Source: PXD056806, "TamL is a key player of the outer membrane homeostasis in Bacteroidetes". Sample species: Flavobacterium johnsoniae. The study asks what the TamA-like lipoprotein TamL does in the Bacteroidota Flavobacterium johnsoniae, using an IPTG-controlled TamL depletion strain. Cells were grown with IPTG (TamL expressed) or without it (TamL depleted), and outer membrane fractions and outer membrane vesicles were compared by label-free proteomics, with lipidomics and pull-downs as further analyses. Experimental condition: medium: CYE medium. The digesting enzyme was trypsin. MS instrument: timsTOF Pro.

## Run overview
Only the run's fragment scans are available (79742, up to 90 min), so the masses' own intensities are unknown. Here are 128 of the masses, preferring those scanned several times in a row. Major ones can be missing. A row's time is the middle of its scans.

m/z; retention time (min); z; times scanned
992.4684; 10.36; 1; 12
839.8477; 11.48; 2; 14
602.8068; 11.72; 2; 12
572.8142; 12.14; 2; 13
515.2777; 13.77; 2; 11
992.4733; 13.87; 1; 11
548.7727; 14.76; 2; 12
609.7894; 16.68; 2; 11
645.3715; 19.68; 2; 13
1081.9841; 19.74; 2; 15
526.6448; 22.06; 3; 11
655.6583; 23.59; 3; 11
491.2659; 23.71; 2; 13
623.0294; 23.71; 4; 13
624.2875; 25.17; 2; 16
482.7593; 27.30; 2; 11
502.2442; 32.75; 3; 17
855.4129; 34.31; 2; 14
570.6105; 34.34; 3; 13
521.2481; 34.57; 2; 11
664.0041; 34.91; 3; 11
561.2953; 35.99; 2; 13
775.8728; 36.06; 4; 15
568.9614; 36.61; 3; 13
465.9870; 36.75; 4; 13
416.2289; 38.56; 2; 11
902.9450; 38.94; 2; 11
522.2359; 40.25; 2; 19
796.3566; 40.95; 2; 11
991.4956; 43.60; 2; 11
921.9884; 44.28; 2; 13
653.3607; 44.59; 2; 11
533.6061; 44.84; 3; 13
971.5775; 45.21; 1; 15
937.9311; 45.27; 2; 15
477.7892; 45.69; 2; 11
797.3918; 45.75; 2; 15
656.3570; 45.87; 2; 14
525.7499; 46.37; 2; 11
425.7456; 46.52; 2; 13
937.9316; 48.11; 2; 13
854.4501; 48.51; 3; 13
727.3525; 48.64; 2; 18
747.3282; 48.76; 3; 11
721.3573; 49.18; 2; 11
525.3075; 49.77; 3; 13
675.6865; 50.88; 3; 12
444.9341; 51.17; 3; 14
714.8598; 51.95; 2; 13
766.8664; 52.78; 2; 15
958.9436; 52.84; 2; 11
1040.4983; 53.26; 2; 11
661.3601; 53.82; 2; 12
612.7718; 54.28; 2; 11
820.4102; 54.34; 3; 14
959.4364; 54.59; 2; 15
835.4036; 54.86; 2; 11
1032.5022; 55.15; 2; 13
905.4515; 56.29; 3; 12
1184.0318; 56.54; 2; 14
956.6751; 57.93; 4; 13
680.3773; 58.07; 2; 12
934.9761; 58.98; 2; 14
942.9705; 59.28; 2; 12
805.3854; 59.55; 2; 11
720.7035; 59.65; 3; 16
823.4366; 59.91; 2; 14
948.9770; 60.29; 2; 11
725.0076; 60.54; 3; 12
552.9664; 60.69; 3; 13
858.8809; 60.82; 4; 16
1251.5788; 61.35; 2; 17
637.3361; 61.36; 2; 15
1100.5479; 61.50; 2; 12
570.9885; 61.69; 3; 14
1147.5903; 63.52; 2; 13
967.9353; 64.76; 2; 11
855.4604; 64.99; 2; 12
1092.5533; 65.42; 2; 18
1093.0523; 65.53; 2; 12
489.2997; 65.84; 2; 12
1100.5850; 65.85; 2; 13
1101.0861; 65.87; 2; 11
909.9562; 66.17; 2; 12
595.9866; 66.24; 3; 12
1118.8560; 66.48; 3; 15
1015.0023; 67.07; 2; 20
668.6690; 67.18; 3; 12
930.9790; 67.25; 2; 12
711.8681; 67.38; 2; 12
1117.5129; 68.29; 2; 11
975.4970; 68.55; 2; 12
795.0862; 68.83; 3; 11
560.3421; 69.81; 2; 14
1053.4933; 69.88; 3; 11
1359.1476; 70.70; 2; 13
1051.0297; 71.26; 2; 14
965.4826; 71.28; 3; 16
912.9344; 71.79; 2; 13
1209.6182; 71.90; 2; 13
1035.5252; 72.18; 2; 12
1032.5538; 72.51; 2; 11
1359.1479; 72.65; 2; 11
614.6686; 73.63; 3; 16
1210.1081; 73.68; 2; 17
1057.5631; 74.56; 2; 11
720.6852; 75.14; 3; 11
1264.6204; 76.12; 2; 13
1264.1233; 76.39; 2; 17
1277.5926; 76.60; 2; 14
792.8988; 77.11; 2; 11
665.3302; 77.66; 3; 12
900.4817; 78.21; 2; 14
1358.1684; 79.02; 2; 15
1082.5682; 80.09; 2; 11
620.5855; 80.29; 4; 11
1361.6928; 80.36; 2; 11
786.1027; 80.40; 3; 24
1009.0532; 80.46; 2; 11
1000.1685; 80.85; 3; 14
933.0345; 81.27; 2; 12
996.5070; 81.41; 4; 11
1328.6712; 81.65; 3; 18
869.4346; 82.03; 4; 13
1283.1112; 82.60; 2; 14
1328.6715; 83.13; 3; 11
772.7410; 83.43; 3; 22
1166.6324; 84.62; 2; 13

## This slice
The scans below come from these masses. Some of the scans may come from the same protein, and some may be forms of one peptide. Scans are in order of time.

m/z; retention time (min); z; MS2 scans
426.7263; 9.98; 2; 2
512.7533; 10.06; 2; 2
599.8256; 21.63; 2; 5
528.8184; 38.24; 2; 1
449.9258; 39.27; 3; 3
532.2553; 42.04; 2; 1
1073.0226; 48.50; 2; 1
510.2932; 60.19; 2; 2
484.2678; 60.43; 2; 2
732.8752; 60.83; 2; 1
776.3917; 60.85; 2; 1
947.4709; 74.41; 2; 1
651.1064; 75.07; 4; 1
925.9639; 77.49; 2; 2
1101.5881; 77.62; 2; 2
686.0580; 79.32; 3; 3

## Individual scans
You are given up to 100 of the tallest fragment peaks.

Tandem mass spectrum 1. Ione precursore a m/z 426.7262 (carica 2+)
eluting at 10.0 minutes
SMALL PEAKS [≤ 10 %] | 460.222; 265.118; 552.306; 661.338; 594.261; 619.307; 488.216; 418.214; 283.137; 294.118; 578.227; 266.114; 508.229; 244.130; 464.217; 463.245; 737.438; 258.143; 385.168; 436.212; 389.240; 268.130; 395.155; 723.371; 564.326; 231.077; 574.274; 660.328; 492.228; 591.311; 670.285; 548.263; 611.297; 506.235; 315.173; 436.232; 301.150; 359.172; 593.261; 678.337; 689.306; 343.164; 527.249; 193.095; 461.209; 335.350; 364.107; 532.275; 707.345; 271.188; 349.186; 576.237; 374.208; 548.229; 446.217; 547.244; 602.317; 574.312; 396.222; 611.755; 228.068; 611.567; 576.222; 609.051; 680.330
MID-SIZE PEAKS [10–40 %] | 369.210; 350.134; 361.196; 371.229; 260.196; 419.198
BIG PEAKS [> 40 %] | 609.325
Suggested sequence: DKGYELK, probability 0.95
Peaks accounted for: 609.325 [y5] | 369.210 [y6++] | 350.134 [int GYE] | 371.229 [y3-H2O] | 260.196 [y2] | 552.306 [y4] | 418.214 [precursor-NH3++] | 283.137 [b3-H2O] | 244.130 [b2] | 464.217 [b4] | 389.240 [y3] | 591.311 [y5-H2O] | 301.150 [b3] | 593.261 [b5] | 689.306 [b6-NH3] | 349.186 [int KGY] | 576.237 [b5-NH3]

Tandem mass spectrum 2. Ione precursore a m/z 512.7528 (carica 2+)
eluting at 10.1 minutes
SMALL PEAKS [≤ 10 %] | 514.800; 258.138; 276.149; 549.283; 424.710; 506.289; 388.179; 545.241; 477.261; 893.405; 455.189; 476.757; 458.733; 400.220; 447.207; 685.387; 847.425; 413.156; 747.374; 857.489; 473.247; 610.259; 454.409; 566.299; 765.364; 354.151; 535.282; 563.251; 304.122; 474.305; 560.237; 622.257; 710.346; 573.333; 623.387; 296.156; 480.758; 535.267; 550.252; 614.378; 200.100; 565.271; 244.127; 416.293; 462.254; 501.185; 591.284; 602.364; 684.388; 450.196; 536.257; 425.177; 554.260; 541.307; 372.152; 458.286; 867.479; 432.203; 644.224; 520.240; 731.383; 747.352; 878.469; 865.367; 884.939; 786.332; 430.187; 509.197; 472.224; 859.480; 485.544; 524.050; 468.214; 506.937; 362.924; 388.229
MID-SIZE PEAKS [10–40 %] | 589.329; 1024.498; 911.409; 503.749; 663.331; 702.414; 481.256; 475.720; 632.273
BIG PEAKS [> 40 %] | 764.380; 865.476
Suggested sequence: IM[+15.9949]TNSSVEK, probability 0.99
Peaks accounted for: 764.380 [y7] | 1024.498 [precursor] | 911.409 [y8] | 503.749 [precursor-H2O++] | 663.331 [y6] | 632.273 [b6-H2O] | 549.283 [y5] | 388.179 [int NSSV] | 545.241 [b5-H2O] | 893.405 [y8-H2O] | 447.207 [y8-H2O++] | 563.251 [b5] | 462.254 [y4] | 747.352 [y7-NH3]

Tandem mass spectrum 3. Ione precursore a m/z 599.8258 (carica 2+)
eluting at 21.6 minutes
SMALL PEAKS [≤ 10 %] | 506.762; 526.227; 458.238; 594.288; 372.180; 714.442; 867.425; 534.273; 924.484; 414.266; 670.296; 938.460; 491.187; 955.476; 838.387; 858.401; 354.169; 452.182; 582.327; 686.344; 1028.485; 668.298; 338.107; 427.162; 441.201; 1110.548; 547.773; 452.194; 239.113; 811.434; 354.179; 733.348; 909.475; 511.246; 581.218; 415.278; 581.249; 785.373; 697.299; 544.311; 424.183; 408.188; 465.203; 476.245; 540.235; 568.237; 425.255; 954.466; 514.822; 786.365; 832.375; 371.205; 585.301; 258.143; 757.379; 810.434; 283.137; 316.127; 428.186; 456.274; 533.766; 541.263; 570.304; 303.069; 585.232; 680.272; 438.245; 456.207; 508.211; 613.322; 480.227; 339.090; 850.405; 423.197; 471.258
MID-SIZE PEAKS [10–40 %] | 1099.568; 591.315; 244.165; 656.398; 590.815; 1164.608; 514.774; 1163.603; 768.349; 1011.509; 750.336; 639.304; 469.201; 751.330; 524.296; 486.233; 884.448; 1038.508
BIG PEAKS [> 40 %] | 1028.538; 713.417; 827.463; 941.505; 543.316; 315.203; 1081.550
Suggested sequence: VASNNGIEVAPK, probability 0.99
Peaks accounted for: 1028.538 [y10] | 713.417 [y7] | 827.463 [y8] | 941.505 [y9] | 543.316 [y5] | 315.203 [y3] | 1081.550 [y11-H2O] | 1099.568 [y11] | 591.315 [precursor-NH3++] | 244.165 [y2] | 656.398 [y6] | 590.815 [precursor-H2O++] | 514.774 [y10++] | 768.349 [b8-NH3] | 1011.509 [y10-NH3] | 639.304 [b7-NH3] | 469.201 [b5-NH3] | 486.233 [b5] | 884.448 [b9] | 526.227 [b6-NH3] | 458.238 [a5] | 867.425 [b9-NH3] | 924.484 [y9-NH3] | 414.266 [y4] | 938.460 [b10-NH3] | 955.476 [b10] | 354.179 [b4-H2O] | 785.373 [b8] | 258.143 [b3] | 757.379 [a8] | 810.434 [y8-NH3] | 316.127 [int SNN] | 471.258 [y9++]

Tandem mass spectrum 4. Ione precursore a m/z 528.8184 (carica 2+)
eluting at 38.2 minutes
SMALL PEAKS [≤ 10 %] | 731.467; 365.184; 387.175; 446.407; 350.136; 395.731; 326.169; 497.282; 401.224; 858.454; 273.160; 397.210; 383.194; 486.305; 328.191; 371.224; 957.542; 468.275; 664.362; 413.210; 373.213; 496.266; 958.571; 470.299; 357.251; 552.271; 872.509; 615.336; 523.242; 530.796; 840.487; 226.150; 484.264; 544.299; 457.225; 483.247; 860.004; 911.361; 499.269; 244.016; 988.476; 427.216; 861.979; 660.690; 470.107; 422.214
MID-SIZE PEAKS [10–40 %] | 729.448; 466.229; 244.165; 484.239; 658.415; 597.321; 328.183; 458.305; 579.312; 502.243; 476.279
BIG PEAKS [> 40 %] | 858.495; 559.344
Suggested sequence: VVEAVTTIPK, probability 0.99
Peaks accounted for: 858.495 [y8] | 559.344 [y5] | 729.448 [y7] | 244.165 [y2] | 658.415 [y6] | 328.183 [b3] | 458.305 [y4] | 357.251 [y3] | 840.487 [y8-H2O]

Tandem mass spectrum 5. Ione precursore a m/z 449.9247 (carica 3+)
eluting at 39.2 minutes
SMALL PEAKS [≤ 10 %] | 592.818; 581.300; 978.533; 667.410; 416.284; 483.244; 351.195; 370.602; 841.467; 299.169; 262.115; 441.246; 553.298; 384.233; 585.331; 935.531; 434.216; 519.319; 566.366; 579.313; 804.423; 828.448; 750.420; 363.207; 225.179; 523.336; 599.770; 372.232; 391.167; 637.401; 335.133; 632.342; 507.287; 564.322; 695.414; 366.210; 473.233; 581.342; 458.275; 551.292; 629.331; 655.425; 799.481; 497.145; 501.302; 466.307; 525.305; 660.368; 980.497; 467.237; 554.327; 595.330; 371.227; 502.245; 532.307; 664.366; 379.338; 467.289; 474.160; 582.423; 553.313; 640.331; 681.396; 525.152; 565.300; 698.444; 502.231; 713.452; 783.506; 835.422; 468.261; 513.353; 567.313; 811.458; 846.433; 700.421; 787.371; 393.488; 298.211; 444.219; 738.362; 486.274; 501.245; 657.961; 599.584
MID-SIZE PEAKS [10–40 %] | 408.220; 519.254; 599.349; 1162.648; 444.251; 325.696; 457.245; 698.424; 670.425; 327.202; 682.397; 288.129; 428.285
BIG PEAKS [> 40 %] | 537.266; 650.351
Suggested sequence: KNKIDVIEGFGK, probability 0.90
Peaks accounted for: 537.266 [y5] | 650.351 [y6] | 408.220 [y4] | 519.254 [y5-H2O] | 599.349 [b5] | 444.251 [precursor-NH3+++] | 698.424 [b6] | 670.425 [a6] | 592.818 [b11-NH3++] | 632.342 [y6-H2O] | 366.210 [y7-H2O++] | 581.342 [b5-H2O] | 466.307 [b4-H2O] | 467.289 [b4-NH3] | 553.313 [y10++] | 681.396 [b6-NH3] | 846.433 [y8-H2O]

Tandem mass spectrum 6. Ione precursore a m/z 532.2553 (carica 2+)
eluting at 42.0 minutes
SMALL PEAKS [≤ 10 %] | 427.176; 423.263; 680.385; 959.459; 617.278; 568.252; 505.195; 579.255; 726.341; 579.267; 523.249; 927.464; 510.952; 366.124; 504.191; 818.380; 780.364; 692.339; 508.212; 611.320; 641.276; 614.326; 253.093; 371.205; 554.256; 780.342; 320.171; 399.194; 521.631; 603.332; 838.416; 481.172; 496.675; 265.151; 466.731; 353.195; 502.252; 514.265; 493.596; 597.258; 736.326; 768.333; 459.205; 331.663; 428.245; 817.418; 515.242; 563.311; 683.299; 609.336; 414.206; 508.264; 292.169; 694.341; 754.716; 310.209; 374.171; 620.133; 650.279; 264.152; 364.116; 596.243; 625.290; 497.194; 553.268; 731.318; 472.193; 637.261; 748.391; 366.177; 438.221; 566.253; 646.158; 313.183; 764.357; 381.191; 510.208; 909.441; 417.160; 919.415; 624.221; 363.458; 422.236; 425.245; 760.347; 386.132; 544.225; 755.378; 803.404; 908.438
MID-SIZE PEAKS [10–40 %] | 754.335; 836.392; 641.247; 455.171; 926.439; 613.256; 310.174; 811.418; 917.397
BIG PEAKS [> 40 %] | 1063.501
Suggested sequence: HDMAWIYK, probability 0.99
Peaks accounted for: 1063.501 [precursor] | 754.335 [b6] | 641.247 [b5] | 455.171 [b4] | 926.439 [y7] | 613.256 [a5] | 310.174 [y2] | 811.418 [y6] | 917.397 [b7] | 427.176 [a4] | 423.263 [y3] | 680.385 [y5] | 726.341 [a6] | 523.249 [precursor-H2O++] | 366.124 [b3-H2O] | 504.191 [int DMAW] | 253.093 [b2] | 502.252 [int MAWI] | 736.326 [b6-H2O] | 459.205 [b7++] | 609.336 [y4] | 909.441 [y7-H2O iso1] | 908.438 [y7-H2O]

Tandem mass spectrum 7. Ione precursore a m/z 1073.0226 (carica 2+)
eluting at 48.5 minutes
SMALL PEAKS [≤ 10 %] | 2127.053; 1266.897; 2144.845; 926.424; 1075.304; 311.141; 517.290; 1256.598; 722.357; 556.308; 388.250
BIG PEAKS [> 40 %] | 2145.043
Suggested sequence: YNGFYVGGHVGADKYELQK, probability 0.60
Peaks accounted for: 2145.043 [precursor] | 517.290 [y4] | 388.250 [y3]

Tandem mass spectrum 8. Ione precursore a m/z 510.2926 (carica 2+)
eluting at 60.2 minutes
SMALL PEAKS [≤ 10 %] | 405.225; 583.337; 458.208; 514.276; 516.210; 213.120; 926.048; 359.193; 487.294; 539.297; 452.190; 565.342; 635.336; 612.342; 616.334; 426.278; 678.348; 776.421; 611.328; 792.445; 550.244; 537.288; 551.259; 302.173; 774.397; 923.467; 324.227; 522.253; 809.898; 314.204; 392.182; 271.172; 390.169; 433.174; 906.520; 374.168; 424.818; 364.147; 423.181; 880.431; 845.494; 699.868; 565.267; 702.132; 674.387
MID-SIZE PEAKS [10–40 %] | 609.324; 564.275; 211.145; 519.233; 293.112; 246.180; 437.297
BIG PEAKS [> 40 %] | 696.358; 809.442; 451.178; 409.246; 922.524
Suggested sequence: PLISAEYVK, probability 0.99
Peaks accounted for: 696.358 [y6] | 809.442 [y7] | 409.246 [y3] | 922.524 [y8] | 609.324 [y5] | 211.145 [b2] | 293.112 [int EY] | 246.180 [y2] | 405.225 [y7++] | 678.348 [y6-H2O] | 611.328 [b6] | 774.397 [b7] | 324.227 [b3] | 392.182 [int EYV] | 374.168 [int EYV-H2O]

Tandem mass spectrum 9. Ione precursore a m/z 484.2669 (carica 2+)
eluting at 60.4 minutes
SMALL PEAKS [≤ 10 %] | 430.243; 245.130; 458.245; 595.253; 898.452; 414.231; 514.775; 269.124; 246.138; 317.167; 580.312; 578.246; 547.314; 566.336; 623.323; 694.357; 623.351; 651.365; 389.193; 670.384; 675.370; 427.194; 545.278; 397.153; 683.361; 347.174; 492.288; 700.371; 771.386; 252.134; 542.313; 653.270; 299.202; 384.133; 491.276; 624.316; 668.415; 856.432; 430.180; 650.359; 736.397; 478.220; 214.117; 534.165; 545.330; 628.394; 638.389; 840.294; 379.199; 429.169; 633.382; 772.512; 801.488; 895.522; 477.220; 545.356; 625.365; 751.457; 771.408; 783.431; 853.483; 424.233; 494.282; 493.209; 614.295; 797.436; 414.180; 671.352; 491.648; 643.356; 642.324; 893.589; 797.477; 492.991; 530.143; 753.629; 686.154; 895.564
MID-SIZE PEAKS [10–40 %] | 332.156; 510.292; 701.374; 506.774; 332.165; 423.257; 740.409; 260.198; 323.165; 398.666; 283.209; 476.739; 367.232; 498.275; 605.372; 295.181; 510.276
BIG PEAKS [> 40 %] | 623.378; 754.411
Suggested sequence: GGVMISYKL, probability 0.99
Peaks accounted for: 623.378 [y5] | 754.411 [y6] | 510.292 [y4] | 332.165 [int MIS] | 423.257 [y3] | 260.198 [y2] | 605.372 [y5-H2O] | 458.245 [b5] | 545.278 [b6] | 492.288 [y4-H2O] | 736.397 [y6-H2O] | 214.117 [b3] | 379.199 [int SYK] | 853.483 [y7]

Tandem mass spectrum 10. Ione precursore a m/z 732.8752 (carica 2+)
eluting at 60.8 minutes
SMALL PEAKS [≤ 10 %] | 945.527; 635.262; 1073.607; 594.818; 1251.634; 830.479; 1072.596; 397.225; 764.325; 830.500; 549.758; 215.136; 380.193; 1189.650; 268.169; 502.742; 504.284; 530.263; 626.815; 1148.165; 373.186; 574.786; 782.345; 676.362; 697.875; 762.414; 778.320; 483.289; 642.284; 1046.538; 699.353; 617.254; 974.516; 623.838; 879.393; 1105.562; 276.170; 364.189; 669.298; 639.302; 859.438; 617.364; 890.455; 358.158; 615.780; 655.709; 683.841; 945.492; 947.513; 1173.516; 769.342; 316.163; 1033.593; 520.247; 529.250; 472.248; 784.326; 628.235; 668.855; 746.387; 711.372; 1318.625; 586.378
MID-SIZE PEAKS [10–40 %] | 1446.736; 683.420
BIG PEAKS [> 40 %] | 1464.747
Suggested sequence: EFDKDFPAVIQR, probability 0.99
Peaks accounted for: 1464.747 [precursor] | 683.420 [y6] | 945.527 [y8] | 635.262 [b5] | 1073.607 [y9] | 594.818 [y10++] | 830.479 [y7] | 764.325 [b6-H2O] | 268.169 [int PAV] | 782.345 [b6] | 617.254 [b5-H2O] | 879.393 [b7] | 520.247 [b4] | 586.378 [y5]

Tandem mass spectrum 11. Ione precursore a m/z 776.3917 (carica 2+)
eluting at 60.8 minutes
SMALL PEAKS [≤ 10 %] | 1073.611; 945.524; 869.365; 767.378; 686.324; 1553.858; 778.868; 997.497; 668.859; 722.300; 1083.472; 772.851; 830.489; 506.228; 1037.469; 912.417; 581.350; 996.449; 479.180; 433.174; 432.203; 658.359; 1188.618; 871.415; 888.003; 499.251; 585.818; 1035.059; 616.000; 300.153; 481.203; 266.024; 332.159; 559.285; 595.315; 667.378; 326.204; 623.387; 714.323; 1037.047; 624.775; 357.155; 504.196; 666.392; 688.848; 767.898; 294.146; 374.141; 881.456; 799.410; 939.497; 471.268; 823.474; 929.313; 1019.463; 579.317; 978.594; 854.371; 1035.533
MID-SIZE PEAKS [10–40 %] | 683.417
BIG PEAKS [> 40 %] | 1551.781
Against scan 10, this peptide measures about 87.03 Da heavier. Recurring here: that scan's y6, y7, y8 and y9. Moved by the same mass: that scan's b5 to 722.300 (b6 here), b6 to 869.365 (b7 here).
Suggested sequence: SEFDKDFPAVIQR, probability 0.99
Peaks accounted for: 1551.781 [precursor] | 683.417 [y6] | 1073.611 [y9] | 945.524 [y8] | 869.365 [b7] | 767.378 [precursor-H2O++] | 722.300 [b6] | 830.489 [y7] | 506.228 [int FDKD] | 1037.469 [b9] | 479.180 [b4] | 1188.618 [y10] | 585.818 [y10-H2O++] | 666.392 [y6-NH3] | 1019.463 [b9-H2O]

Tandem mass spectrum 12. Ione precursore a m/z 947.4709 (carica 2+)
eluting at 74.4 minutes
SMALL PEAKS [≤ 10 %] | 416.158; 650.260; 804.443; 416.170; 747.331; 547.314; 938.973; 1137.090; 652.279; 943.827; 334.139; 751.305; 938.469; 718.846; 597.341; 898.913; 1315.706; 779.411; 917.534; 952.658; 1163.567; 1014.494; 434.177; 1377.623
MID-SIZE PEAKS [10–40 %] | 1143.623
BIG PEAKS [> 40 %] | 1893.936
Suggested sequence: PGC[+57.0215]TYATPEIASVGLTEK, probability 0.90
Peaks accounted for: 1143.623 [y11] | 416.158 [b4] | 650.260 [b6] | 804.443 [y8] | 751.305 [b7] | 1315.706 [y13] | 917.534 [y9]

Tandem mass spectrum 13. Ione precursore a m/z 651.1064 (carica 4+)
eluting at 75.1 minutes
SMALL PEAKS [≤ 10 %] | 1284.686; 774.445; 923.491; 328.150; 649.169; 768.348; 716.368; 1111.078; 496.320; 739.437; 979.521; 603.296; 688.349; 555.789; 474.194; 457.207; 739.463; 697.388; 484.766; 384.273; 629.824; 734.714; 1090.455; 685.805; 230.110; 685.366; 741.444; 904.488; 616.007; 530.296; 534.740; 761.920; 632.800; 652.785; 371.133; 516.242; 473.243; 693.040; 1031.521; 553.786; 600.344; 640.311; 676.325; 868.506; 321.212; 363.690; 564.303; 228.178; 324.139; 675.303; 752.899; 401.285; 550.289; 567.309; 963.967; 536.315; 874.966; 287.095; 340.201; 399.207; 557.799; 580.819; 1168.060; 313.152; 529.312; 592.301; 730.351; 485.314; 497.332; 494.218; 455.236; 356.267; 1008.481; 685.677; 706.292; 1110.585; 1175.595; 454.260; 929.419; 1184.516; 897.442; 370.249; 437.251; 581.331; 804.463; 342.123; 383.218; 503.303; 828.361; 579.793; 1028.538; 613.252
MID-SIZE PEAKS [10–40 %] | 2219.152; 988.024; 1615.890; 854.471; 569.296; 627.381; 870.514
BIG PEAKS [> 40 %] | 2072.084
Suggested sequence: GVILFPETQLKPYFNDGSVIHVK, probability 0.90
Peaks accounted for: 2072.084 [y18] | 2219.152 [b20] | 988.024 [y17++] | 1615.890 [b14-H2O] | 854.471 [y8] | 627.381 [b6] | 923.491 [y16++] | 328.150 [int PET] | 496.320 [y4] | 739.437 [y7] | 979.521 [y17-NH3++] | 688.349 [y12++] | 697.388 [int PETQLK] | 484.766 [y9++] | 616.007 [y16+++] | 287.095 [int NDG] | 437.251 [int SVIH]

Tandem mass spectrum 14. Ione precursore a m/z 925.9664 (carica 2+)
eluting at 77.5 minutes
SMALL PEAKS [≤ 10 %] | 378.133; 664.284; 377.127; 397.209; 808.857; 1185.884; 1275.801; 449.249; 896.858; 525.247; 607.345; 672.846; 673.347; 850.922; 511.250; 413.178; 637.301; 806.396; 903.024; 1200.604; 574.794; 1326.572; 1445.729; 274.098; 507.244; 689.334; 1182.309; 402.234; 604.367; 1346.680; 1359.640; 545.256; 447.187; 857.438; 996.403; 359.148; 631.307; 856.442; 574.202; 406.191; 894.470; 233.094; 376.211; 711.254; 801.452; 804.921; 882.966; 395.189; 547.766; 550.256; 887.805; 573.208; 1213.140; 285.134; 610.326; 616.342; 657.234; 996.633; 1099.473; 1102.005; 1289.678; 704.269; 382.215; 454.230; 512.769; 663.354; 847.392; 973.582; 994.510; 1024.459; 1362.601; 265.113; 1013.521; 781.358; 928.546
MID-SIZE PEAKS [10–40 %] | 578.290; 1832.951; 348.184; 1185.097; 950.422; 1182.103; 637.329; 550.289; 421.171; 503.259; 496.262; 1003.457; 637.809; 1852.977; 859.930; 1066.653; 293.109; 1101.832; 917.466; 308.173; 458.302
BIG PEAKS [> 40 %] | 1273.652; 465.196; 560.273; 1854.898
Suggested sequence: IEYTAPIIYEYFSNK, probability 0.90
Peaks accounted for: 1273.652 [y10] | 465.196 [int EYTA] | 560.273 [b5-H2O] | 578.290 [b5] | 348.184 [y3] | 950.422 [y7] | 637.329 [y10++] | 550.289 [a5] | 917.466 [precursor-NH3++] | 672.846 [y11++] | 673.347 [y11++ iso1] | 1445.729 [y12] | 507.244 [b4] | 406.191 [b3]

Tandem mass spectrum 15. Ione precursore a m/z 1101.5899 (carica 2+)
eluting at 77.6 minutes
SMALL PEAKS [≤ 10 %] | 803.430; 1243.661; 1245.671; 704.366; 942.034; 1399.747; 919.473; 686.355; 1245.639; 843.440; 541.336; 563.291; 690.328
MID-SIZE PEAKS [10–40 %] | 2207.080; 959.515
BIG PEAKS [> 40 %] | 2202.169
Suggested sequence: FN[+0.9840]GVTALVGVPNIGVETSIGEK, probability 0.55
Peaks accounted for: 2202.169 [precursor] | 959.515 [b10] | 803.430 [b8] | 1243.661 [y12] | 704.366 [b7] | 942.034 [y19++] | 1399.747 [y14] | 919.473 [y9] | 686.355 [b7-H2O] | 843.440 [b9-NH3]

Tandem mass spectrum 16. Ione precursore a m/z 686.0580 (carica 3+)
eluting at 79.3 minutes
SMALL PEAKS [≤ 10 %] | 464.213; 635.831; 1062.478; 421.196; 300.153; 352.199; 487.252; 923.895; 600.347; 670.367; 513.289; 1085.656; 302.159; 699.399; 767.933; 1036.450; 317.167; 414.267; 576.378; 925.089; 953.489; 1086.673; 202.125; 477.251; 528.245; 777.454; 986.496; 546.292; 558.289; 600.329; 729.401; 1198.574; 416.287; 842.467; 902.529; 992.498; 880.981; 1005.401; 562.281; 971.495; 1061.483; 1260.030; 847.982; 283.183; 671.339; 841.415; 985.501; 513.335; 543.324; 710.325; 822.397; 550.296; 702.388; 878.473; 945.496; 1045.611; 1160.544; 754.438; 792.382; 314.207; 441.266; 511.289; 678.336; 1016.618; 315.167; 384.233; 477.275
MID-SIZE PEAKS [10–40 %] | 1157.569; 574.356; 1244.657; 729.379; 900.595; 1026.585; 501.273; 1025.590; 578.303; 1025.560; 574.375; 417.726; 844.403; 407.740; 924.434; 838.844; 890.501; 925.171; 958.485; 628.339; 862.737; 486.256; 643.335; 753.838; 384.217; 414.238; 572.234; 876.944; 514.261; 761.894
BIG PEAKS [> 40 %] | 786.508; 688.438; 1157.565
Suggested sequence: TAKGEEILEADIVLSAVGIK, probability 0.90
Peaks accounted for: 786.508 [y8] | 1157.569 [b11] | 574.356 [y6] | 729.379 [b7] | 486.256 [b9++] | 635.831 [b12++] | 300.153 [int ADI] | 487.252 [b5] | 1085.656 [y11] | 953.489 [b9-H2O] | 477.251 [b9-H2O++] | 416.287 [y4] | 842.467 [b8] | 971.495 [b9] | 315.167 [int KGE]

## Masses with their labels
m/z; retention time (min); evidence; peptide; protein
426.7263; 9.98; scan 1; DKGYELK; Dihydrolipoyl dehydrogenase (A0A1M5IQ39)
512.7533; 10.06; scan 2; IM[+15.9949]TNSSVEK; Dihydrolipoyl dehydrogenase (A0A1M5IQ39)
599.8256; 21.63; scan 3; VASNNGIEVAPK; Quinol:cytochrome c oxidoreductase pentaheme cytochrome subunit (A0A1M6RBX4)
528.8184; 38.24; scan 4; VVEAVTTIPK; Hypothetical lipoprotein (A5FJ97)
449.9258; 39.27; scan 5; KNKIDVIEGFGK; Dihydrolipoyl dehydrogenase (A0A1M5IQ39)
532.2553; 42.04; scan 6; HDMAWIYK; Quinol:cytochrome c oxidoreductase pentaheme cytochrome subunit (A0A1M6RBX4)
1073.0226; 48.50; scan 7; YNGFYVGGHVGADKYELQK (uncertain); DUF3575 domain-containing protein (A5FEB5), if the peptide is right
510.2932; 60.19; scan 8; PLISAEYVK; Hypothetical lipoprotein (A5FJ97)
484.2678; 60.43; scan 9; GGVMISYKL; DUF3575 domain-containing protein (A5FEB5)
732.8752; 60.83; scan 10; EFDKDFPAVIQR; Dihydrolipoyl dehydrogenase (A0A1M5IQ39)
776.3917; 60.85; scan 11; SEFDKDFPAVIQR; Dihydrolipoyl dehydrogenase (A0A1M5IQ39)
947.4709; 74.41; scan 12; PGC[+57.0215]TYATPEIASVGLTEK; Dihydrolipoyl dehydrogenase (A0A1M5IQ39)
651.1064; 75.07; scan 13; GVILFPETQLKPYFNDGSVIHVK; Hypothetical lipoprotein (A5FJ97)
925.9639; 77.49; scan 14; IEYTAPIIYEYFSNK; Transcriptional regulator, TetR family (A0A1B2U3F4)
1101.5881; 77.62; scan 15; FN[+0.9840]GVTALVGVPNIGVETSIGEK (uncertain); DUF3575 domain-containing protein (A5FEB5), if the peptide is right
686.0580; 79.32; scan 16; TAKGEEILEADIVLSAVGIK; Dihydrolipoyl dehydrogenase (A0A1M5IQ39)

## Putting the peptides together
- Scans 1, 2, 5, 10, 11, 12 and 16: 7 peptides of Dihydrolipoyl dehydrogenase (SAMN05444388_102205, A0A1M5IQ39). These scans cover residues 72-84, 102-113, 229-237, 251-270, 344-361 and 365-371 of its 462 residues.
- Scans 3 and 6: 2 peptides of Quinol:cytochrome c oxidoreductase pentaheme cytochrome subunit (SAMN05444388_101281, A0A1M6RBX4). These scans cover residues 86-93 and 196-207 of its 444 residues.
- Scans 4, 8 and 13: 3 peptides of Hypothetical lipoprotein (Fjoh_1697, A5FJ97). These scans cover residues 120-129, 132-140 and 202-224 of its 284 residues.